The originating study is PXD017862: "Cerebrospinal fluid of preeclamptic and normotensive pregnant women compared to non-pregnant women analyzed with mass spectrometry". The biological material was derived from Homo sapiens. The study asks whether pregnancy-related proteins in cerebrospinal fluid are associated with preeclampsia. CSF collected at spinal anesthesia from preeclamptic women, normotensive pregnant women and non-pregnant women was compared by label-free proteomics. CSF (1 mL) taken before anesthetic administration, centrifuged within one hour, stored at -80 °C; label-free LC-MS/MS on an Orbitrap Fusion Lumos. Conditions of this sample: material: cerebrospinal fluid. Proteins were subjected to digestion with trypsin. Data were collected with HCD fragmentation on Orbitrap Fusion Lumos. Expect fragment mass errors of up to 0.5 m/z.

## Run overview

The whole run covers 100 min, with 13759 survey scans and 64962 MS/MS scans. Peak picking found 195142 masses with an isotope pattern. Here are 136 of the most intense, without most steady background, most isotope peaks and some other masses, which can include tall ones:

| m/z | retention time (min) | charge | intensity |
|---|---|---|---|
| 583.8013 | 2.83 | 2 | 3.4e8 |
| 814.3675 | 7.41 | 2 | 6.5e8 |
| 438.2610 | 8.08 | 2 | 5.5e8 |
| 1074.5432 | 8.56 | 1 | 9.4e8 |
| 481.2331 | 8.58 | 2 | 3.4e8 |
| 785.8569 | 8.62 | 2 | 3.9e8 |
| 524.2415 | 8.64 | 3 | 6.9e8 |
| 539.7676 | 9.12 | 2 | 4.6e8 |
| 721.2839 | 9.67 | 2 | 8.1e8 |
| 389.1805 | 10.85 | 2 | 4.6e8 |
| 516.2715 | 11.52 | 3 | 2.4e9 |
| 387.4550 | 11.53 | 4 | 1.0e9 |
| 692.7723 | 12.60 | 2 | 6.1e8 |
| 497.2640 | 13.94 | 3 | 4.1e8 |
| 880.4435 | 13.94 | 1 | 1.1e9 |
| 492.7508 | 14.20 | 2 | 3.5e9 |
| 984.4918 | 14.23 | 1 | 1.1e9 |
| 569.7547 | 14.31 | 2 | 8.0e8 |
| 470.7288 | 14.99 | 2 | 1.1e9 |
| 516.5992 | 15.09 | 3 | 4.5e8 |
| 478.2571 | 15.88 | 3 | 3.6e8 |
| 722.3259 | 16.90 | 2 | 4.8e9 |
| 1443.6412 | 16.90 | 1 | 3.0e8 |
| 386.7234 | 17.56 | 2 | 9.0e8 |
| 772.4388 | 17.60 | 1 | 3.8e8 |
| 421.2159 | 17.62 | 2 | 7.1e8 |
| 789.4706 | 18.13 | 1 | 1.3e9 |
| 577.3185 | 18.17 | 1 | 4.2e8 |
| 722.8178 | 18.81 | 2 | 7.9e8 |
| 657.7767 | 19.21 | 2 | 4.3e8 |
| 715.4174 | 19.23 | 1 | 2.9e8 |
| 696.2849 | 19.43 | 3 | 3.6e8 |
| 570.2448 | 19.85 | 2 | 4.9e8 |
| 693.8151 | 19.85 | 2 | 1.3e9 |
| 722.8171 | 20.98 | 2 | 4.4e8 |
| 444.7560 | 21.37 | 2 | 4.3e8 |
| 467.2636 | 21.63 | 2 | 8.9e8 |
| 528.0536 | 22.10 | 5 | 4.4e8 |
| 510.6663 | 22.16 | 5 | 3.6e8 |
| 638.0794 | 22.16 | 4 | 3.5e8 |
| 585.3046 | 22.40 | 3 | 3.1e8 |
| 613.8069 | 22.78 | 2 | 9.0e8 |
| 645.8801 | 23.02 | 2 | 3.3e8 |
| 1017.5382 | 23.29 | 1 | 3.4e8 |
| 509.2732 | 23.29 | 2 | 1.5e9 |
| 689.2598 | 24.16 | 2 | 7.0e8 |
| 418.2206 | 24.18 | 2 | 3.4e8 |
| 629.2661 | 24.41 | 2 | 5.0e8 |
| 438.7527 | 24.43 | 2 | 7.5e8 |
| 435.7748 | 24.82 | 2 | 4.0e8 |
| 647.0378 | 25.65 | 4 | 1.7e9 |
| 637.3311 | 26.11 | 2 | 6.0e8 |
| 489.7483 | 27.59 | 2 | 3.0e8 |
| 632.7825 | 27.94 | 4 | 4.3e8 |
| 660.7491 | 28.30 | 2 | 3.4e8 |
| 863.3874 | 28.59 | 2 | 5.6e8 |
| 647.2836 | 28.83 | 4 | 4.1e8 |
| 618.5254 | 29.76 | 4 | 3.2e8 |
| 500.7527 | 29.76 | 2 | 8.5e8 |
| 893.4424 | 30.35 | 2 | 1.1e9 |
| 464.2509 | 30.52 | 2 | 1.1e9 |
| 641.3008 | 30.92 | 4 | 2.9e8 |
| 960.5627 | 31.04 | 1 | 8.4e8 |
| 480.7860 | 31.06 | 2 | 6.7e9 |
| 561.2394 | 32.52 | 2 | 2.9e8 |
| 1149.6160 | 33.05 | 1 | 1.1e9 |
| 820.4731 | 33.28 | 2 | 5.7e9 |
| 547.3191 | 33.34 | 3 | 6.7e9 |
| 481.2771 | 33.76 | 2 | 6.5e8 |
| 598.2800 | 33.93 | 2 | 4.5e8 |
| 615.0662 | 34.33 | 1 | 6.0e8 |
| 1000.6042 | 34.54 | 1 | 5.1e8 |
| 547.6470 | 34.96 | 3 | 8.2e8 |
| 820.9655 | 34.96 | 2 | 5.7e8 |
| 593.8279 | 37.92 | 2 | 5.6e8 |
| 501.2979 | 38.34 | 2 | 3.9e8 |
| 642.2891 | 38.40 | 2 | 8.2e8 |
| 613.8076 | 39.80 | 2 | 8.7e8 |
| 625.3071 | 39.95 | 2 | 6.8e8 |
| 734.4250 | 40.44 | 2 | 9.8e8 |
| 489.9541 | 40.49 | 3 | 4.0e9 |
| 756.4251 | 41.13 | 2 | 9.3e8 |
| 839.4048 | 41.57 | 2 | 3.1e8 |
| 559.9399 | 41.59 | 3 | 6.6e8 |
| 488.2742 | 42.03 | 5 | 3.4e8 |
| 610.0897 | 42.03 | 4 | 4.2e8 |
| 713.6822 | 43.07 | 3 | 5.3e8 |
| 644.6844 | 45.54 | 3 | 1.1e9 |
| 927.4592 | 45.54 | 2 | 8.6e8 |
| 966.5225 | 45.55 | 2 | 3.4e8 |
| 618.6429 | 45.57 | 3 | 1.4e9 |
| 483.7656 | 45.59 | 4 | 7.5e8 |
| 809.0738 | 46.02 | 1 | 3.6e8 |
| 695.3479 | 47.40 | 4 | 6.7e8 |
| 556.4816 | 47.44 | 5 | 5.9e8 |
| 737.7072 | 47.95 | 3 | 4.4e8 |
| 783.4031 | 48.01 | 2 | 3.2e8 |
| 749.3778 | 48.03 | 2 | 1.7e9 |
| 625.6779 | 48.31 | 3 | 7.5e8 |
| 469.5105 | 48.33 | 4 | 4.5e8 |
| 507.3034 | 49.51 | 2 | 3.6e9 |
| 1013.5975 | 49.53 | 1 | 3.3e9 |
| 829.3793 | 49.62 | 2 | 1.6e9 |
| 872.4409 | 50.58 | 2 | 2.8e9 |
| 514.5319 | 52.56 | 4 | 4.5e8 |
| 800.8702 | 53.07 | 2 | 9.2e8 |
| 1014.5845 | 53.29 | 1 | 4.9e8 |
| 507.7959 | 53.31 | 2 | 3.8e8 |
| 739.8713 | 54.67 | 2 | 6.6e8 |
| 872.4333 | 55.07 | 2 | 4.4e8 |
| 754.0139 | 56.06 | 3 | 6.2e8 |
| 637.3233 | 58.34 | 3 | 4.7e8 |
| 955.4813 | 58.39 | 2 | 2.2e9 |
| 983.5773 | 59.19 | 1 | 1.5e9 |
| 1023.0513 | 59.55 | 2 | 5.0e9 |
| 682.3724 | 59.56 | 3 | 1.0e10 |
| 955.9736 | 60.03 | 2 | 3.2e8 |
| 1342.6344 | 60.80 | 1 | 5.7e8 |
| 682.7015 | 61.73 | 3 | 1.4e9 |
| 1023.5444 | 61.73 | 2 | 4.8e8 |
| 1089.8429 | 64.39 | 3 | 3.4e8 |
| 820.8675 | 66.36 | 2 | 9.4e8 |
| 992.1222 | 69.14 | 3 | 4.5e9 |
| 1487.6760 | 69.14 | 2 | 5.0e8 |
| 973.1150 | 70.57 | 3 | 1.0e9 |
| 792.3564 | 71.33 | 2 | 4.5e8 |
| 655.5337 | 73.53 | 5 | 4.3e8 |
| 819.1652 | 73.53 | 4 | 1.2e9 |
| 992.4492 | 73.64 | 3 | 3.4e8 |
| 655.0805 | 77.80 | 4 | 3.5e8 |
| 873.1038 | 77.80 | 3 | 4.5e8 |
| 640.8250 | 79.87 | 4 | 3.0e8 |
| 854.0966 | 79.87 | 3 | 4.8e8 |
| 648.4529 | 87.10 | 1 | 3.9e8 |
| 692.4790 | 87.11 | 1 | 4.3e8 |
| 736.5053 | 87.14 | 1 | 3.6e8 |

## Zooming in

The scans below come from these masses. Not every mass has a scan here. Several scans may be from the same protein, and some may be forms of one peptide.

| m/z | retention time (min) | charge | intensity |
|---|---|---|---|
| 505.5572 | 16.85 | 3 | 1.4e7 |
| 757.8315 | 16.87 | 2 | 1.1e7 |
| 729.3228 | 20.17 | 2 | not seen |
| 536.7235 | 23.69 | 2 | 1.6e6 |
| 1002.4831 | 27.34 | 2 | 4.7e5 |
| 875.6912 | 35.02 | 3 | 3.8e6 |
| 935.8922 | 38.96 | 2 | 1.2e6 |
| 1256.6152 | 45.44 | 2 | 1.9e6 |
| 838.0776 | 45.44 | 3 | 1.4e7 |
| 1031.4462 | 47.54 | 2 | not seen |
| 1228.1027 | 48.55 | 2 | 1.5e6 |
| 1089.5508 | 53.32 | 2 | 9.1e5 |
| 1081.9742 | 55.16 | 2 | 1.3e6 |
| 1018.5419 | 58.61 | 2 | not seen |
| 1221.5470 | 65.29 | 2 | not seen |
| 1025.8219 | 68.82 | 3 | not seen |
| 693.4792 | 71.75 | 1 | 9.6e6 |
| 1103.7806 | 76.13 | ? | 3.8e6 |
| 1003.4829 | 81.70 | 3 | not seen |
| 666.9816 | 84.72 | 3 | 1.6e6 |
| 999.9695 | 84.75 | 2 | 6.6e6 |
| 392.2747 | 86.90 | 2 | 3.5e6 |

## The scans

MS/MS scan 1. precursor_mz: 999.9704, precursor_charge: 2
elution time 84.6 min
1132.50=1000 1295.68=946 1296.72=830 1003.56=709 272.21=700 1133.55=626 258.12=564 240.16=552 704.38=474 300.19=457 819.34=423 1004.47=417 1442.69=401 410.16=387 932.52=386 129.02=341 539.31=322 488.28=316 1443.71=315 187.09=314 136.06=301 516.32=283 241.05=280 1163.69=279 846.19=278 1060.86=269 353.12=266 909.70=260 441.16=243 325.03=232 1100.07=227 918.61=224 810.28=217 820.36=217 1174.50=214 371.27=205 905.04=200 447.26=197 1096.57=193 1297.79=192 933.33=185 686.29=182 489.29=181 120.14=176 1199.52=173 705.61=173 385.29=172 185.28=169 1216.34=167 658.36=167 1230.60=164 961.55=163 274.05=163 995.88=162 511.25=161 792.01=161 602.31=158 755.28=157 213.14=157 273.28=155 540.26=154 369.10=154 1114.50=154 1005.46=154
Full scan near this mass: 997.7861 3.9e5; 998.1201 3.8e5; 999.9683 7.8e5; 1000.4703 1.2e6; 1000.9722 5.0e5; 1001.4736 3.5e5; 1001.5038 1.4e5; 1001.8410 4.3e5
Fragment matches:
  120.14 immonium F
  136.06 immonium Y
  240.16 b2-H2O
  258.12 b2
  272.21 y2
  353.12 b3-H2O
  371.27 b3
  385.29 y3
  410.16 b4-H2O
  488.28 y4
  539.31 b5-H2O
  686.29 b6-H2O or y6-H2O
  704.38 y6 or b6
  819.34 y7
  820.36 y7 iso1
  932.52 y8
  933.33 y8 iso1
  1003.56 y9
  1004.47 y9 iso1
  1114.50 y10-H2O
  1132.50 y10
  1133.55 y10 iso1
  1295.68 y11
  1296.72 y11 iso1
  1442.69 y12
  1443.71 y12 iso1
Candidate peptides:
1. EQLGEFYEALDCLCIPR: 99%
Source protein: Alpha-1-acid glycoprotein 2 (ORM2, P19652)

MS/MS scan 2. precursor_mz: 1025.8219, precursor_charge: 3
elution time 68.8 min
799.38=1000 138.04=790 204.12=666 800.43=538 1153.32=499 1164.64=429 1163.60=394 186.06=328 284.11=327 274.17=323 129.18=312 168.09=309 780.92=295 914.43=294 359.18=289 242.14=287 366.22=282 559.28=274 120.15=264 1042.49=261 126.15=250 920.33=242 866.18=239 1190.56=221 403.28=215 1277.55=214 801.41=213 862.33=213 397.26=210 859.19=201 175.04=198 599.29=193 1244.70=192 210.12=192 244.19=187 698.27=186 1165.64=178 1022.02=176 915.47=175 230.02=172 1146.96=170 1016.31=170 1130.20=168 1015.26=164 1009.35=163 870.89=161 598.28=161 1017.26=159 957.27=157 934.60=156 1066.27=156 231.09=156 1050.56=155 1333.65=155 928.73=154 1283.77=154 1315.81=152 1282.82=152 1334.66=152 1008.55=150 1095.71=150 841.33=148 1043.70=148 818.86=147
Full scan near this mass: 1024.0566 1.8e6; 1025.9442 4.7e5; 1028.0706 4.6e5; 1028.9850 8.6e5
Fragment matches:
  120.15 immonium F
  175.04 y1
  186.06 b3^2
  242.14 b2
  403.28 y3
  559.28 b5
  599.29 y5
  799.38 y7
  800.43 y7 iso1
  841.33 b7-H2O
  914.43 y8
  915.47 y8 iso1
  1008.55 b18-H2O^2
  1042.49 y9
  1130.20 b20-H2O^2
  1333.65 y12
  1334.66 y12 iso1
Candidate peptides:
1. LQETSNWLLSQQQADGSFQDPCPVLDR: 90%
Source protein: Complement C4-A (C4A, P0C0L4)

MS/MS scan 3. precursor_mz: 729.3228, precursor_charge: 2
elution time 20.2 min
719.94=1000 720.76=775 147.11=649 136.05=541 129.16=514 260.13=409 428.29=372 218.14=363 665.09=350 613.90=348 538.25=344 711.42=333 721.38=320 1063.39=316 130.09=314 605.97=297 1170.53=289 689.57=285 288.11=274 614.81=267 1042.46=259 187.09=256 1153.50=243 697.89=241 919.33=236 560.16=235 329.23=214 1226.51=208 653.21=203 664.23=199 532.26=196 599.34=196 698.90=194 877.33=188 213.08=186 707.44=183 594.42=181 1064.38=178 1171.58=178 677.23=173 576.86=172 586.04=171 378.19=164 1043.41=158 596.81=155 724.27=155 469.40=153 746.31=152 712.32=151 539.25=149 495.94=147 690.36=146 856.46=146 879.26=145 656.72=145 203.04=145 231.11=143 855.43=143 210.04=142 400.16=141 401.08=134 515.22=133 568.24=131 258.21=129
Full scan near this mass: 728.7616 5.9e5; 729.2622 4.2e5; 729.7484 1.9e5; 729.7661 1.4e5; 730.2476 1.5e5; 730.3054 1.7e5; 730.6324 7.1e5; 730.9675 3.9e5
Fragment matches:
  129.16 y1-H2O
  136.05 immonium Y
  147.11 y1
  218.14 y2
  260.13 a2
  288.11 b2
  532.26 y5
  586.04 y10^2
  719.94 p-H2O^2
  746.31 b6-NH3
  1042.46 y9
  1043.41 y9 iso1
  1153.50 y10-NH3
  1170.53 y10
  1171.58 y10 iso1
Candidate peptides:
1. TWQDCEYKDAAK: 50%
2. other: 50%
Source protein: Kininogen-1 (KNG1, P01042), if the peptide is right

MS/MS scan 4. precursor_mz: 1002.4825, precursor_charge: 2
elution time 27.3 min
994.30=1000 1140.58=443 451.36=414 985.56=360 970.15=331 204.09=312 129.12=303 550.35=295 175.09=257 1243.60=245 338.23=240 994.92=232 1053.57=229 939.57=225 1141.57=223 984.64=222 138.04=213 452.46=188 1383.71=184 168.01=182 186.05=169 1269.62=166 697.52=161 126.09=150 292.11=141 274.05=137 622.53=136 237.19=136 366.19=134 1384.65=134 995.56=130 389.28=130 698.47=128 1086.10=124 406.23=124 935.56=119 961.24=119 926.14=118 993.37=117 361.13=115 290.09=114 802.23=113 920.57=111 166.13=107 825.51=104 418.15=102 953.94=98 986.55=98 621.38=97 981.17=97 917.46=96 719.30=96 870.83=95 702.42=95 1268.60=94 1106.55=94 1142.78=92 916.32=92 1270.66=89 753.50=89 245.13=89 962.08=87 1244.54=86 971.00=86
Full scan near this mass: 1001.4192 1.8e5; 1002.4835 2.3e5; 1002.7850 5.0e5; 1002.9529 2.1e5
Fragment matches:
  175.09 y1
  292.11 b2
  338.23 y2
  389.28 b3-NH3
  406.23 b3
  451.36 y3
  550.35 y4
  621.38 b5
  697.52 y5
  719.30 b6-NH3
  825.51 y6
  939.57 y7
  993.37 p-H2O^2
  1053.57 y8
  1140.58 y9
  1141.57 y9 iso1
  1268.60 y10
  1383.71 y11
  1384.65 y11 iso1
Candidate peptides:
1. KYNSQN(deam)QSNNQFVLYR: 60%
2. KYNSQNQ(deam)SNNQFVLYR: 25%
3. KYNSQ(deam)NQSNNQFVLYR: 5%
Source protein: Kininogen-1 (KNG1, P01042)

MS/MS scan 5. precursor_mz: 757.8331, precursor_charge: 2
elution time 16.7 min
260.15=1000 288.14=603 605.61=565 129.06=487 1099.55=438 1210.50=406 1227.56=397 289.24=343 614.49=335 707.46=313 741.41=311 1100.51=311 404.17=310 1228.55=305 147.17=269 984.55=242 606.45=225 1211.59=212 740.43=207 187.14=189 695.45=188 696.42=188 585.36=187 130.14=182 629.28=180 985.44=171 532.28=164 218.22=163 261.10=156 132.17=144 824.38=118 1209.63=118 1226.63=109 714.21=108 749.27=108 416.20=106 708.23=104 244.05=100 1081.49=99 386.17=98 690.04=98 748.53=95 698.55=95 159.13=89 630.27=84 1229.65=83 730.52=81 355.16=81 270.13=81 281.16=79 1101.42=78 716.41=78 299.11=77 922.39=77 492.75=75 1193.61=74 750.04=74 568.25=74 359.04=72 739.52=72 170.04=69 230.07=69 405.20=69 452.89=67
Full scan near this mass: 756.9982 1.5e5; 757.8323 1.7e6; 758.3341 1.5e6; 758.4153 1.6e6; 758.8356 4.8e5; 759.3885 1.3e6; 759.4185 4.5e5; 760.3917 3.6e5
Fragment matches:
  129.06 y1-H2O
  147.17 y1
  159.13 immonium W
  218.22 y2
  260.15 a2
  270.13 b2-H2O
  288.14 b2
  289.24 y3
  386.17 y4-H2O
  404.17 y4
  405.20 y4 iso1
  416.20 b3
  492.75 y8^2
  532.28 y5
  614.49 y10^2
  695.45 y6
  698.55 y11-H2O^2
  707.46 y11^2
  824.38 y7
  984.55 y8
  985.44 y8 iso1
  1081.49 y9-H2O
  1099.55 y9
  1100.51 y9 iso1
  1209.63 y10-H2O or b9-NH3
  1226.63 b9
  1227.56 y10
  1228.55 y10 iso1
Candidate peptides:
1. TWQDC(cam)EYKDAAK: 99%
Source protein: Kininogen-1 (KNG1, P01042)

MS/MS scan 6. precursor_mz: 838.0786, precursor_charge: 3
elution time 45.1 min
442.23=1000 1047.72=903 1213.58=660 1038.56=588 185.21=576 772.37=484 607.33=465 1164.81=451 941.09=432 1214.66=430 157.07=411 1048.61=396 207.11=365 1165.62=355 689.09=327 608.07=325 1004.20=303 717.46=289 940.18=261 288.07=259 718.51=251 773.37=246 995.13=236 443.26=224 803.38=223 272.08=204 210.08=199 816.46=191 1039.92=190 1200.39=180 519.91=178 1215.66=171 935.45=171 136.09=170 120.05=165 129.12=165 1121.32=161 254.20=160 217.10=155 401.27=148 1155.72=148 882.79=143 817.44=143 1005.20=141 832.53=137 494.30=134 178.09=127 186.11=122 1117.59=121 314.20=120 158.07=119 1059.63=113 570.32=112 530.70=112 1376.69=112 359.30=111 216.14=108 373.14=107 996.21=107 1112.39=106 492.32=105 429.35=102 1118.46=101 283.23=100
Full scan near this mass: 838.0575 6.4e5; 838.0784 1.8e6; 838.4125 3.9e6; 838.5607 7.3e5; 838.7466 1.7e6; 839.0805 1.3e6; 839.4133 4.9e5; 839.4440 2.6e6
Fragment matches:
  120.05 immonium F
  129.12 y1-H2O
  136.09 immonium Y
  157.07 a2
  185.21 b2
  254.20 b3-H2O
  272.08 b3
  401.27 b4-H2O
  442.23 y4
  443.26 y4 iso1
  570.32 y5
  607.33 y11^2
  689.09 y12^2
  803.38 y14^2
  816.46 y7
  882.79 y15^2
  940.18 y16^2
  995.13 y17-H2O^2
  1004.20 y17^2
  1047.72 y18^2
  1059.63 y9
  1121.32 y19^2
  1155.72 y20-H2O^2
  1164.81 y20^2
  1200.39 y21^2
  1213.58 y11
  1214.66 y11 iso1
  1376.69 y12
Candidate peptides:
1. IASFSQNC(cam)DIYPGKDFVQPPTK: 98%
Source protein: Kininogen-1 (KNG1, P01042)

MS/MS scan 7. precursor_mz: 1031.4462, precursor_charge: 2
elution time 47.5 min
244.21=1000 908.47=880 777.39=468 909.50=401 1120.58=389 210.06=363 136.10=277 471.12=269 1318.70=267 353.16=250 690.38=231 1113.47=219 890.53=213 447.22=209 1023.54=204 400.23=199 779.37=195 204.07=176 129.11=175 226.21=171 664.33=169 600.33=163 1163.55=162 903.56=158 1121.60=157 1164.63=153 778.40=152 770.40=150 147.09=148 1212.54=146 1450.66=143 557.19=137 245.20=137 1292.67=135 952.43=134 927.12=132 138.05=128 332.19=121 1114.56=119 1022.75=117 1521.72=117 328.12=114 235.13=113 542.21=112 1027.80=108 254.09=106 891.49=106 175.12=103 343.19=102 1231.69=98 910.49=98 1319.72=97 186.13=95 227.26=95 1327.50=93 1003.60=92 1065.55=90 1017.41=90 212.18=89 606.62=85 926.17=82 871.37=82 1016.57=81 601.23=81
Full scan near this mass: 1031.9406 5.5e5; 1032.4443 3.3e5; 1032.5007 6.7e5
Fragment matches:
  129.11 y1-H2O
  136.10 immonium Y
  147.09 y1
  186.13 y2-H2O
  204.07 y2
  235.13 a2
  332.19 b3-H2O
  400.23 y4
  600.33 y6
  601.23 y6 iso1
  779.37 b7
  908.47 y9
  909.50 y9 iso1
  1022.75 p-H2O^2
  1023.54 y10
  1120.58 y11
  1121.60 y11 iso1
  1450.66 y14-H2O
Candidate peptides:
1. DFSEDQGYPDPPNPCPVGK: 90%
Source protein: Neuroendocrine protein 7B2 (SCG5, P05408)

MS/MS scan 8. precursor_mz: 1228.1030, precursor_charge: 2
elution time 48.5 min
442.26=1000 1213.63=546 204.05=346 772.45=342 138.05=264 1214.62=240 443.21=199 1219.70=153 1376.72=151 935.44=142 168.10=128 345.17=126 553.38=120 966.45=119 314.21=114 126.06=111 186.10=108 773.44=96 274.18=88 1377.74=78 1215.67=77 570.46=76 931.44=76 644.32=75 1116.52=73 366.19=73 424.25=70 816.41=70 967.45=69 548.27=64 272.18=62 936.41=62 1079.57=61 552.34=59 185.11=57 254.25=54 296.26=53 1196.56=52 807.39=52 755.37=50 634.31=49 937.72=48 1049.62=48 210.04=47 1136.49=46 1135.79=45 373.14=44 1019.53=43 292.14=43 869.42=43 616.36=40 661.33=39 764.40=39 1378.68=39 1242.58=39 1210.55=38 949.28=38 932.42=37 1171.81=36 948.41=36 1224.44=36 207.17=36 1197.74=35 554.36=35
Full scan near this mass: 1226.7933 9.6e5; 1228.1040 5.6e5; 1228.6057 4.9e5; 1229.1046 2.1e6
Against scan 6, the neutral mass is about 57.02 Da lighter. The peaks in common include scan 6's b2, b3, y4, y7, y11 and y12.
Fragment matches:
  168.10 b2-NH3
  185.11 b2
  254.25 b3-H2O
  272.18 b3
  345.17 y3
  424.25 y4-H2O
  442.26 y4
  443.21 y4 iso1
  552.34 y5-H2O
  553.38 y5-NH3
  554.36 y5-NH3 iso1
  616.36 b6-H2O
  634.31 b6
  816.41 y7
  931.44 y8
  932.42 y8 iso1
  948.41 b9-H2O
  949.28 b9-NH3
  966.45 b9
  967.45 b9 iso1
  1079.57 b10
  1116.52 y10
  1196.56 y11-NH3
  1197.74 y11-NH3 iso1
  1213.63 y11
  1214.62 y11 iso1
  1224.44 b11-H2O
  1242.58 b11
  1376.72 y12
  1377.74 y12 iso1
Candidate peptides:
1. IASFSQNCDIYPGKDFVQPPTK: 99%
Source protein: Kininogen-1 (KNG1, P01042)

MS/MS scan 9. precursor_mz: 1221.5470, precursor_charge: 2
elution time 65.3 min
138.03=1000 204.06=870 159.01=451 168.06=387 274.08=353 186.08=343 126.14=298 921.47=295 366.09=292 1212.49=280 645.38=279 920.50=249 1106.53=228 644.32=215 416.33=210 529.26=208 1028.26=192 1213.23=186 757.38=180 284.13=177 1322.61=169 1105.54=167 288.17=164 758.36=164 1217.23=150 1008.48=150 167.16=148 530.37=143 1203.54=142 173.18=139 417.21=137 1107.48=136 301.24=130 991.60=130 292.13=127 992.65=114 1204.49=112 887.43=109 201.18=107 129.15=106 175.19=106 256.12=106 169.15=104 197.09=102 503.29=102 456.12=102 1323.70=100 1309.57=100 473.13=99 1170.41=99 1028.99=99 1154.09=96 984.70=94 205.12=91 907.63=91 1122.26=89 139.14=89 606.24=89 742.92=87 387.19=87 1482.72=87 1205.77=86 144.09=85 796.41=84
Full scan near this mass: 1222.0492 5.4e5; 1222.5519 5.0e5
Fragment matches:
  159.01 immonium W
  173.18 a2
  175.19 y1
  201.18 b2
  288.17 y2
  387.19 b3
  417.21 y3
  473.13 a4
  645.38 y5
  757.38 b7-NH3
  758.36 y6
  921.47 y7
  1106.53 y9
  1107.48 y9 iso1
  1203.54 y10-H2O or b11-H2O
  1212.49 p-H2O^2
  1322.61 y11
  1323.70 y11 iso1
  1482.72 y12
Candidate peptides:
1. SLWNGDTGEC(cam)TDNAYIDIQ(deam)LR: 55%
2. SLWNGDTGEC(cam)TDN(deam)AYIDIQLR: 35%
Source protein: Kininogen-1 (KNG1, P01042)

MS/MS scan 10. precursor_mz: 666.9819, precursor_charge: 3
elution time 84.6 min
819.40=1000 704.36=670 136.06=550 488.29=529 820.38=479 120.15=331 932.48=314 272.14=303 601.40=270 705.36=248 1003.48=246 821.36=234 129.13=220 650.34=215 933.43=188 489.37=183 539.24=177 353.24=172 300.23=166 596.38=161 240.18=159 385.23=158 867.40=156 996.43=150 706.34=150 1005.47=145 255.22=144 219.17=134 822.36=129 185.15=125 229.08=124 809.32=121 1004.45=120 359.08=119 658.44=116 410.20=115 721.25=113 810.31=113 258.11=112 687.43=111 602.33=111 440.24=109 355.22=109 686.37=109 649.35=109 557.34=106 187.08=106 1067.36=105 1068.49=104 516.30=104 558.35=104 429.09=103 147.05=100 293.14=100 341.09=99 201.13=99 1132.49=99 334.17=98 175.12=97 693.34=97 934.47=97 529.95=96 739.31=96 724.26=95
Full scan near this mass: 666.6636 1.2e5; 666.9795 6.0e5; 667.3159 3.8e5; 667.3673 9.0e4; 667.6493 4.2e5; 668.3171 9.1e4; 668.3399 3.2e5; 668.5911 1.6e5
Same neutral mass as scan 1, at another charge and at about the same time. Shared peaks include that scan's b2, y2, y3, y4, y7, y8, y9 and y10.
Fragment matches:
  120.15 immonium F
  136.06 immonium Y
  175.12 y1
  258.11 b2
  272.14 y2
  385.23 y3
  410.20 b4-H2O or y7^2
  488.29 y4
  489.37 y4 iso1
  539.24 b5-H2O
  557.34 b5
  601.40 y5
  602.33 y5 iso1
  686.37 b6-H2O or y6-H2O
  704.36 y6 or b6
  819.40 y7
  820.38 y7 iso1
  867.40 b7
  932.48 y8
  933.43 y8 iso1
  996.43 b8
  1003.48 y9
  1004.45 y9 iso1
  1132.49 y10
Candidate peptides:
1. EQLGEFYEALDCLCIPR: 99%
Source protein: Alpha-1-acid glycoprotein 2 (ORM2, P19652)

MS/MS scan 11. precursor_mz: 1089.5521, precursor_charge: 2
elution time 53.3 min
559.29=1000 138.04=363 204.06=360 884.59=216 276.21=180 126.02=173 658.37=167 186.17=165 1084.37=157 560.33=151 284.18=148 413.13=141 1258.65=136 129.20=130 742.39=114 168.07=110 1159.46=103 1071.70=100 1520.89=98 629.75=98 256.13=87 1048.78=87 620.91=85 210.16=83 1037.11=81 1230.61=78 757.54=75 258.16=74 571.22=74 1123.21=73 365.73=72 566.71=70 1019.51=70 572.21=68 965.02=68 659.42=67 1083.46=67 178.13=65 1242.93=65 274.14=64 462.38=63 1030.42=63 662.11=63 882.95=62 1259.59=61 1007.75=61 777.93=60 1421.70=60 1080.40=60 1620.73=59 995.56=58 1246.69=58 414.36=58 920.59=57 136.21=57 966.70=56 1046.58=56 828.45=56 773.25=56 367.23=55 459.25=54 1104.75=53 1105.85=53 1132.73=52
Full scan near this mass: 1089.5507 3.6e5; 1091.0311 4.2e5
Fragment matches:
  129.20 y1-H2O
  136.21 immonium Y
  258.16 y2-H2O
  276.21 y2
  462.38 y3
  559.29 y4
  560.33 y4 iso1
  620.91 b12-H2O^2
  629.75 b12^2
  658.37 y5
  659.42 y5 iso1
  742.39 b7
  757.54 y6
  828.45 b8-NH3
  920.59 y7
  1019.51 y8
  1030.42 b10
  1159.46 b11
  1230.61 a12
  1258.65 b12
  1259.59 b12 iso1
  1421.70 b13
  1520.89 b14
Candidate peptides:
1. KLGQSLDCNAEVYVVPWEK: 99%
Source protein: Kininogen-1 (KNG1, P01042)

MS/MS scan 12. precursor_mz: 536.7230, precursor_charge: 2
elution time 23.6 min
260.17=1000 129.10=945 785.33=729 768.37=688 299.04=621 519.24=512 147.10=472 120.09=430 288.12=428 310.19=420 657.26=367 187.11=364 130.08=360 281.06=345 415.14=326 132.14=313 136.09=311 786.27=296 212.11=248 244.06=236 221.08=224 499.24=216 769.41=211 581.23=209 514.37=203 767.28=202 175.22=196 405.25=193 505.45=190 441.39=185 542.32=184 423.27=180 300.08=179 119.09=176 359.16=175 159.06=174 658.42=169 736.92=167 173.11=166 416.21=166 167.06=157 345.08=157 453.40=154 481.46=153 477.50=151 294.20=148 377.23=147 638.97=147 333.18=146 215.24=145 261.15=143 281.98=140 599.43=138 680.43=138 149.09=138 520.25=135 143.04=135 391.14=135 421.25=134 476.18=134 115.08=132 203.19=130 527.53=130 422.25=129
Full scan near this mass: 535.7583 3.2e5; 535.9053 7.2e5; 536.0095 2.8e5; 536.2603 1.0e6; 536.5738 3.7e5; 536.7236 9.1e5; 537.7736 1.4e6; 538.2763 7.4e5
Relative to scan 5, this peptide measures about 442.22 Da lighter. Shared peaks include that scan's b2, b3 and y1. Moved by the same mass: that scan's y8 to 542.32 (y4 here), y9 to 657.26 (y5 here), y10 to 785.33 (y6 here).
Fragment matches:
  129.10 y1-H2O
  136.09 immonium Y
  147.10 y1
  159.06 immonium W
  260.17 a2
  288.12 b2
  310.19 y2
  416.21 b3
  421.25 y3-H2O
  542.32 y4
  657.26 y5
  658.42 y5 iso1
  767.28 y6-H2O
  785.33 y6
  786.27 y6 iso1
Candidate peptides:
1. TWQDCEYK: 99%
Source protein: Kininogen-1 (KNG1, P01042)

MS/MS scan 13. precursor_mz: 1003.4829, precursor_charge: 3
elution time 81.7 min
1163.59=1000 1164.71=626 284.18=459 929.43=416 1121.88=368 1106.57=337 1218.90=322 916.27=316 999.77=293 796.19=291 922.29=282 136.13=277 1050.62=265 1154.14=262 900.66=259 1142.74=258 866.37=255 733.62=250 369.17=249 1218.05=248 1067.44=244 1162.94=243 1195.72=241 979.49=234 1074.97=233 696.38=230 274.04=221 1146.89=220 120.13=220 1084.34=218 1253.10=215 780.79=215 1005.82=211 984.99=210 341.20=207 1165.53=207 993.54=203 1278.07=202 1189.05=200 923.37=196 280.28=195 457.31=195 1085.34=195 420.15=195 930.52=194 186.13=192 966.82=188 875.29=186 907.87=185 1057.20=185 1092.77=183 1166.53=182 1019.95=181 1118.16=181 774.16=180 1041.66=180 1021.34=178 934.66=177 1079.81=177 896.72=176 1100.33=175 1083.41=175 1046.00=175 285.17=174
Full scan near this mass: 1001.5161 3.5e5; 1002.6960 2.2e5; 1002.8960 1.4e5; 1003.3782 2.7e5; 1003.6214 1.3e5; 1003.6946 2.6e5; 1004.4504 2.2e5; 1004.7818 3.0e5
Fragment matches: none
Candidate peptides: none found

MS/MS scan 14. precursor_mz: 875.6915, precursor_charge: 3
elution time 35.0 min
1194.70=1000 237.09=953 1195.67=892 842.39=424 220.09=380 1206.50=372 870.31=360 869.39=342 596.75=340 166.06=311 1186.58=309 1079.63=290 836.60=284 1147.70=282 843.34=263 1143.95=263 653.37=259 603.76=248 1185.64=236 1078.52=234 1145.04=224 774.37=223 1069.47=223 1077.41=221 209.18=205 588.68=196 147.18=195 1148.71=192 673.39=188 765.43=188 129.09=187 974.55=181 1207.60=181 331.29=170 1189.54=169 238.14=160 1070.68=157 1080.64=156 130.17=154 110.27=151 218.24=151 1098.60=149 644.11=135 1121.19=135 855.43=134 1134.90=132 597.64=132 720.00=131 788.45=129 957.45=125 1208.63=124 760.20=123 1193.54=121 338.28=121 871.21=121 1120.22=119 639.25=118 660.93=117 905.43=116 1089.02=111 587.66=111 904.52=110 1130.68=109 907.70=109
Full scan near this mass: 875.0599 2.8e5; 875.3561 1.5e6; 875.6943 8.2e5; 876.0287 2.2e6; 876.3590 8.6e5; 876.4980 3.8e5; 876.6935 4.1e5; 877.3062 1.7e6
Fragment matches: none
Candidate peptides: not identified

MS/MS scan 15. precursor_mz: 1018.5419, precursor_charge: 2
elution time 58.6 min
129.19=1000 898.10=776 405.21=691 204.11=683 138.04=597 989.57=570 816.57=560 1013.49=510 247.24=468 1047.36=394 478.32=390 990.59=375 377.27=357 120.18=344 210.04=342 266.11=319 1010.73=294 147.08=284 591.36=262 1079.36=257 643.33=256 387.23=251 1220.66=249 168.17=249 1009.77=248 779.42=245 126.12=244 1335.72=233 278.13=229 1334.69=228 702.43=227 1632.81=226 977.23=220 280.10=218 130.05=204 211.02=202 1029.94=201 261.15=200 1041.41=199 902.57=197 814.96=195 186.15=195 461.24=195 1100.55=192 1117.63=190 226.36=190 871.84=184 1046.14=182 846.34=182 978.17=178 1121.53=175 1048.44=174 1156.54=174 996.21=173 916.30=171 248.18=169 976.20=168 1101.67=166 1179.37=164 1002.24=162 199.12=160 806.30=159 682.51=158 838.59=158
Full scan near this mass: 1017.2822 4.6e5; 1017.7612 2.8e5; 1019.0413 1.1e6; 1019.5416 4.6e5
Fragment matches:
  129.19 y1-H2O
  147.08 y1
  261.15 y2-NH3
  278.13 y2
  377.27 a3
  387.23 b3-H2O
  405.21 b3
  461.24 y4-NH3
  478.32 y4
  591.36 y5
  702.43 b6
  779.42 y7
  816.57 b7 or y15^2
  898.10 y16^2
  902.57 b8-NH3
  989.57 y9
  990.59 y9 iso1
  1009.77 p-H2O^2
  1100.55 y10-NH3
  1101.67 y10-NH3 iso1
  1117.63 y10
  1220.66 y11
  1334.69 y12
  1335.72 y12 iso1
Candidate peptides:
1. KIYPTVNCQPLGMISLMK: 99%
Source protein: Kininogen-1 (KNG1, P01042)

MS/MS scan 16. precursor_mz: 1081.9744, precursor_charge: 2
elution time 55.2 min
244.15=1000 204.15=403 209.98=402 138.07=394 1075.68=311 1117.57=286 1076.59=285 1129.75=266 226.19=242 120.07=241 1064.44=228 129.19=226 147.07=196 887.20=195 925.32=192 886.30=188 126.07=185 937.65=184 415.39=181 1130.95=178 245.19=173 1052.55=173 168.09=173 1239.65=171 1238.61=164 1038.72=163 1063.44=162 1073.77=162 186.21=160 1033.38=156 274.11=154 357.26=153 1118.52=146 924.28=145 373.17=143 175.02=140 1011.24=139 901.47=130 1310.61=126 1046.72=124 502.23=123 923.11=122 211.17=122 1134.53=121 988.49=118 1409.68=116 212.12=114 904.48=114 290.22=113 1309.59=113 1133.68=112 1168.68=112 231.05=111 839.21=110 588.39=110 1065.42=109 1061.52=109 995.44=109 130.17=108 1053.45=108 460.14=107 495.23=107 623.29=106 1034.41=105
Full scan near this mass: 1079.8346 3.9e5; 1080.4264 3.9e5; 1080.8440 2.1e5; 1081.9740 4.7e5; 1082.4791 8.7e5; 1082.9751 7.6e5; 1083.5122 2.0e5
Fragment matches:
  129.19 y1-H2O
  147.07 y1
  373.17 b3
  623.29 y5
  886.30 b7-H2O
  904.48 b7
  1064.44 b8
  1065.42 b8 iso1
  1409.68 b11
Candidate peptides:
1. FPKWNAC(cam)C(cam)ESEMSFQ(deam)LK: 25%
2. other: 75%
Source protein: Neurexin-1 (NRXN1, Q9ULB1), if the peptide is right

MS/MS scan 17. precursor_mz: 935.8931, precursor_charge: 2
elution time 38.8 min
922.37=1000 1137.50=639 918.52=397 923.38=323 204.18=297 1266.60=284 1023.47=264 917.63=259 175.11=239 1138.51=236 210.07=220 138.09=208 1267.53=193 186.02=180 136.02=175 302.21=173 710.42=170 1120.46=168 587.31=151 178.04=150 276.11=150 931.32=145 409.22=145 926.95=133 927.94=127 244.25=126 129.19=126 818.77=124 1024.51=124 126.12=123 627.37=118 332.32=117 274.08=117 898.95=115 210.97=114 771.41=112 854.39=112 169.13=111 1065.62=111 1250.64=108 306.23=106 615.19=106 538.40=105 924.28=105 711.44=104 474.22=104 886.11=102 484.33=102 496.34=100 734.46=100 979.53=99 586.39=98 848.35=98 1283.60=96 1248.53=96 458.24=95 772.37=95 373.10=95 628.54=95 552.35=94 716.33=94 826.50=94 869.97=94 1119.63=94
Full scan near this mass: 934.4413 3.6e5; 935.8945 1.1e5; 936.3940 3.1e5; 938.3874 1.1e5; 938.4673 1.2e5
Fragment matches:
  175.11 y1
  409.22 y3
  474.22 b5-H2O
  538.40 y4
  587.31 b6-H2O
  710.42 y6
  716.33 b7-H2O
  848.35 b8
  922.37 y8
  923.38 y8 iso1
  926.95 p-H2O^2
  931.32 b9-H2O
  1023.47 y9
  1024.51 y9 iso1
  1120.46 y10-NH3
  1137.50 y10
  1138.51 y10 iso1
  1248.53 y11-H2O
  1266.60 y11
  1267.53 y11 iso1
Candidate peptides:
1. TDDGCLENTPDTAEFSR: 99%
Source protein: a variant or close relative of Neuroendocrine protein 7B2 (SCG5, P05408)

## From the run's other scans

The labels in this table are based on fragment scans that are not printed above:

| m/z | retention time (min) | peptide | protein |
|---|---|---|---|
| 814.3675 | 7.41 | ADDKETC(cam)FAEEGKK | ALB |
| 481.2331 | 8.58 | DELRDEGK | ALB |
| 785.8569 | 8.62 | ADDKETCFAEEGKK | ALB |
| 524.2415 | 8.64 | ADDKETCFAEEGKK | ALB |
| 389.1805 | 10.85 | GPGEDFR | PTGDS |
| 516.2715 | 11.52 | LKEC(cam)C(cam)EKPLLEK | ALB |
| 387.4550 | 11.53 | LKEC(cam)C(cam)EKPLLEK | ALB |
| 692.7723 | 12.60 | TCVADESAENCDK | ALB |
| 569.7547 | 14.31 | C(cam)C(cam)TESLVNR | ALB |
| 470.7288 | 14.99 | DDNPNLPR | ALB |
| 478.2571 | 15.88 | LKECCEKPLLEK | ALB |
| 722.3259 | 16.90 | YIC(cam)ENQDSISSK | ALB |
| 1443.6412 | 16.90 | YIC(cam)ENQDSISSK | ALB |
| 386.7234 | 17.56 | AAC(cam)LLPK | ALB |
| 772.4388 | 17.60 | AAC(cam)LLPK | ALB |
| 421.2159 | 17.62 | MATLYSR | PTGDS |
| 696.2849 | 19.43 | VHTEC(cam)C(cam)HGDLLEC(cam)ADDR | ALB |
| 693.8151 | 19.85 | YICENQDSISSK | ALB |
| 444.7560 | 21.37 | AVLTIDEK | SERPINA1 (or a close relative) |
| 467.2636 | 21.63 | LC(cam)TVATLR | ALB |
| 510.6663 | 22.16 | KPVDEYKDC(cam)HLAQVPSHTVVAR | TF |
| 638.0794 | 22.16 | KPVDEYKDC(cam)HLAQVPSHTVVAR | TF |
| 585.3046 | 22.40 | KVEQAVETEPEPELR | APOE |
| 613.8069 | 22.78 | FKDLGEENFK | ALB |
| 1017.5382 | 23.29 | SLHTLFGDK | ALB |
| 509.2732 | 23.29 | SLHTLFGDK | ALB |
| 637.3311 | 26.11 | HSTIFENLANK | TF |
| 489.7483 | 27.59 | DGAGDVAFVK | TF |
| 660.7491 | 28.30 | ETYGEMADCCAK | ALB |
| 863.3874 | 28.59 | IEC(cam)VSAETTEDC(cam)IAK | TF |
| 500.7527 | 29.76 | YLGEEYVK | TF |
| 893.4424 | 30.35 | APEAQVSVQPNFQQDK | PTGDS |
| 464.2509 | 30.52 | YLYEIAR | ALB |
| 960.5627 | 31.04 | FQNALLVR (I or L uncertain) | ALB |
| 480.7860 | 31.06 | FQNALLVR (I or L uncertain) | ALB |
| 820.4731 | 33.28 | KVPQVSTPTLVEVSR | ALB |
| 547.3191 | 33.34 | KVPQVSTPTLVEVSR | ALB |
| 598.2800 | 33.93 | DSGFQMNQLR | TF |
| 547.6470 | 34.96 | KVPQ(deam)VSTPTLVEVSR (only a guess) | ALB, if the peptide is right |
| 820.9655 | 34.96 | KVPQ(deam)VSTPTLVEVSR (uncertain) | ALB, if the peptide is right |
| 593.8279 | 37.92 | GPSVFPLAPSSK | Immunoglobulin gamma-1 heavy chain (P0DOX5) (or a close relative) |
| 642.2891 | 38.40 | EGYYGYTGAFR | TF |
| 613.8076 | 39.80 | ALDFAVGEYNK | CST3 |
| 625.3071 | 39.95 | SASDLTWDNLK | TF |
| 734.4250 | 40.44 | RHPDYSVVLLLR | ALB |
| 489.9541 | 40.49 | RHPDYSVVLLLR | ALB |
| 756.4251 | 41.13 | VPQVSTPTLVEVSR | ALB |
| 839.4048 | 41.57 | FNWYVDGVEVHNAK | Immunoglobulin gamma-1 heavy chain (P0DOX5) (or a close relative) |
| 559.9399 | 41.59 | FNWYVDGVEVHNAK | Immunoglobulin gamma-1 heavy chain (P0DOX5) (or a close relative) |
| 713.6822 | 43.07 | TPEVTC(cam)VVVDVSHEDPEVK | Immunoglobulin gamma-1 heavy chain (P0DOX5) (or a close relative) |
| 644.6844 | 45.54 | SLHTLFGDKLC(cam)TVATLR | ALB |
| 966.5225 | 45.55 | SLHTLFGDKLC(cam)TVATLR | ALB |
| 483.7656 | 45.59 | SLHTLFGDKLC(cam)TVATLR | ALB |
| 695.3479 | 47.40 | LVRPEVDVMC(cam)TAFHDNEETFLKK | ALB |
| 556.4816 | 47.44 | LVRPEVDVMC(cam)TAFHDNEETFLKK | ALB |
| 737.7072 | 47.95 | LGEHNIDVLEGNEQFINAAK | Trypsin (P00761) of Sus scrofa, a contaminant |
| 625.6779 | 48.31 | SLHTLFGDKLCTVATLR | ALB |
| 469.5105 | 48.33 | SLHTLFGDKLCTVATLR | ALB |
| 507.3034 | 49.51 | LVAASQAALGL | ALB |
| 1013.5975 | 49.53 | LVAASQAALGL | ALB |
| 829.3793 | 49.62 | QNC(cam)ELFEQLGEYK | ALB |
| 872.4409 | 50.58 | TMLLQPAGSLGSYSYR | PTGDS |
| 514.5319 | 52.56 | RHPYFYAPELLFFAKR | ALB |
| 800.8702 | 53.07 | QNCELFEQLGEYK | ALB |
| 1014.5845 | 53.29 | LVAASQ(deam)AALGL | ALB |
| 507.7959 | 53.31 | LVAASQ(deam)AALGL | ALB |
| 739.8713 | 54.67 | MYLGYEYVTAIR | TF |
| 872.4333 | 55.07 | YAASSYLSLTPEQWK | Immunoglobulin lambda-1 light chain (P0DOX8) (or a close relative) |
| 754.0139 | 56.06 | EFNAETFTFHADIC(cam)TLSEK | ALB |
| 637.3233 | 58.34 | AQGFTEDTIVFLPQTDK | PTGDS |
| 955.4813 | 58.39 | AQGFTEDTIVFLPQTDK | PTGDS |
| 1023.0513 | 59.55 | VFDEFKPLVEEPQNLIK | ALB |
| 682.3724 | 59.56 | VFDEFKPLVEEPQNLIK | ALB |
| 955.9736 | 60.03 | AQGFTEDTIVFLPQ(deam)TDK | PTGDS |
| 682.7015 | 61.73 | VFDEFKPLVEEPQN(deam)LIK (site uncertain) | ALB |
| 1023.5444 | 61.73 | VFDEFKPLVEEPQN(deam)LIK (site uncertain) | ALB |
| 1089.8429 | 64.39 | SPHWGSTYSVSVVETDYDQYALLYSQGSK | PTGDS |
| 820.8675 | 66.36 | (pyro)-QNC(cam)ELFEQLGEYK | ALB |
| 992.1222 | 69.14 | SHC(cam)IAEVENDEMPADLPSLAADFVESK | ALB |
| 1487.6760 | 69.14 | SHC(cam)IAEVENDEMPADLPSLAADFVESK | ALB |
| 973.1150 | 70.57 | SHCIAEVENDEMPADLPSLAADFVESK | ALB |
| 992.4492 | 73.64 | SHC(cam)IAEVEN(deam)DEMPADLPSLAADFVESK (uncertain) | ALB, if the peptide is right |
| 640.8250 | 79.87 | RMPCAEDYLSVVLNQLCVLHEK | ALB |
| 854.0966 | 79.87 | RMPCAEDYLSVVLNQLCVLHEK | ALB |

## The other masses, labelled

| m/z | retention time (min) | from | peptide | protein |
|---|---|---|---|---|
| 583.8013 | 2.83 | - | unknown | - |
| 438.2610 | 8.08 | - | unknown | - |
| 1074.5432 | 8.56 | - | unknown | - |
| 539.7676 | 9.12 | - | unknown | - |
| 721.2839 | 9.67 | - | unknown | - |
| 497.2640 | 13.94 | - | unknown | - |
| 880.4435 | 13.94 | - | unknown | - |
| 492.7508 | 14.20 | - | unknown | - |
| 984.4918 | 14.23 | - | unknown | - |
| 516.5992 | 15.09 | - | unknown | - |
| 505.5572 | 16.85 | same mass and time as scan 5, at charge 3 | TWQDC(cam)EYKDAAK | KNG1 |
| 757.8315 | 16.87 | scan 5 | TWQDC(cam)EYKDAAK | KNG1 |
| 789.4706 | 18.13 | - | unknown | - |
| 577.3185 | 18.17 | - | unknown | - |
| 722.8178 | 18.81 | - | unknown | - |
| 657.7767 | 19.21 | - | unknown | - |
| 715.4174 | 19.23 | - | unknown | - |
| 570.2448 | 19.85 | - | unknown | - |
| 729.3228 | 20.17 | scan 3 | TWQDCEYKDAAK (uncertain) | KNG1, if the peptide is right |
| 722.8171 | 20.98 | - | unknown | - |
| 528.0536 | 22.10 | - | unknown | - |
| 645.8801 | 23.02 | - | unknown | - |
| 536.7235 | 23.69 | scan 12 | TWQDCEYK | KNG1 |
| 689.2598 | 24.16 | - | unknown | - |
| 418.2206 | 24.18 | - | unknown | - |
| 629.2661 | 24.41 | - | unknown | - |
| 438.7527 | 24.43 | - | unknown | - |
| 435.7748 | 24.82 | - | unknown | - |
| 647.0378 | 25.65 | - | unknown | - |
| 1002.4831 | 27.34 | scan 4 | KYNSQN(deam)QSNNQFVLYR (site uncertain) | KNG1 |
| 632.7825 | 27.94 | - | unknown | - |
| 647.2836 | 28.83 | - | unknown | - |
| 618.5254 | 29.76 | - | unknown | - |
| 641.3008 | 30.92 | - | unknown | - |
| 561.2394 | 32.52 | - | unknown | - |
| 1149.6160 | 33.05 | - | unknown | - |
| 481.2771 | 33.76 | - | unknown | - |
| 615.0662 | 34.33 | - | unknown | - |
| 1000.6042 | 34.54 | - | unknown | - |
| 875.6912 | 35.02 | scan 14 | unknown | - |
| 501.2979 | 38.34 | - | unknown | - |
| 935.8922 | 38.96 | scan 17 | TDDGCLENTPDTAEFSR | a variant or close relative of SCG5 |
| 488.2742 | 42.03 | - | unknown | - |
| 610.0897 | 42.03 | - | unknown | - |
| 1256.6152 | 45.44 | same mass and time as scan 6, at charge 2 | IASFSQNC(cam)DIYPGKDFVQPPTK | KNG1 |
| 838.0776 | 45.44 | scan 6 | IASFSQNC(cam)DIYPGKDFVQPPTK | KNG1 |
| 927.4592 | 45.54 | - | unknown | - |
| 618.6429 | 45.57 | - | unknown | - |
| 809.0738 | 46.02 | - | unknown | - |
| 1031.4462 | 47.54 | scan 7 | DFSEDQGYPDPPNPCPVGK | SCG5 |
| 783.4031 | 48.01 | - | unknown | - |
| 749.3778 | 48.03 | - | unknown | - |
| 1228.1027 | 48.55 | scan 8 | IASFSQNCDIYPGKDFVQPPTK | KNG1 |
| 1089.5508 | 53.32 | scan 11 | KLGQSLDCNAEVYVVPWEK | KNG1 |
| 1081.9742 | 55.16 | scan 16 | FPKWNAC(cam)C(cam)ESEMSFQ(deam)LK (only a guess) | NRXN1, if the peptide is right |
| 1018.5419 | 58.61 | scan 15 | KIYPTVNCQPLGMISLMK | KNG1 |
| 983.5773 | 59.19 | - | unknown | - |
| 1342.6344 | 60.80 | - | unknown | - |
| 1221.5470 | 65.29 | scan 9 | SLWNGDTGEC(cam)TDNAYIDIQ(deam)LR (site uncertain) | KNG1 |
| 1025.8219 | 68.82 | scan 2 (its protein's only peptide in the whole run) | LQETSNWLLSQQQADGSFQDPCPVLDR | C4A (rests on one peptide) |
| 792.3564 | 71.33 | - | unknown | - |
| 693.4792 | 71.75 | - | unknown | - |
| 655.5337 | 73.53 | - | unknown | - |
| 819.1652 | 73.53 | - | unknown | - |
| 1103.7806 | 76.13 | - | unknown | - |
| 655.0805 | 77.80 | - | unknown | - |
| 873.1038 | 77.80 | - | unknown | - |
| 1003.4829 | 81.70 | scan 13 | unknown | - |
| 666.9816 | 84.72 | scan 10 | EQLGEFYEALDCLCIPR | ORM2 |
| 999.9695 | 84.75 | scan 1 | EQLGEFYEALDCLCIPR | ORM2 |
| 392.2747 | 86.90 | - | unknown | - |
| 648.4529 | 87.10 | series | probably an ethoxylated polymer, in a series with steps of C2H4O | - |
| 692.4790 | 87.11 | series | probably an ethoxylated polymer, in a series with steps of C2H4O | - |
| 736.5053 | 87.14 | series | probably an ethoxylated polymer, in a series with steps of C2H4O | - |

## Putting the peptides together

- Scans 4, 5, 6, 8, 9, 11, 12 and 15: 7 peptides of Kininogen-1 (KNG1, P01042). These scans cover residues 43-58, 90-101, 220-262 and 344-380 of its 644 residues. Scan 3 may belong here too.
- Scans 7 and 17: 2 peptides of Neuroendocrine protein 7B2 (SCG5, P05408) or of its close relatives.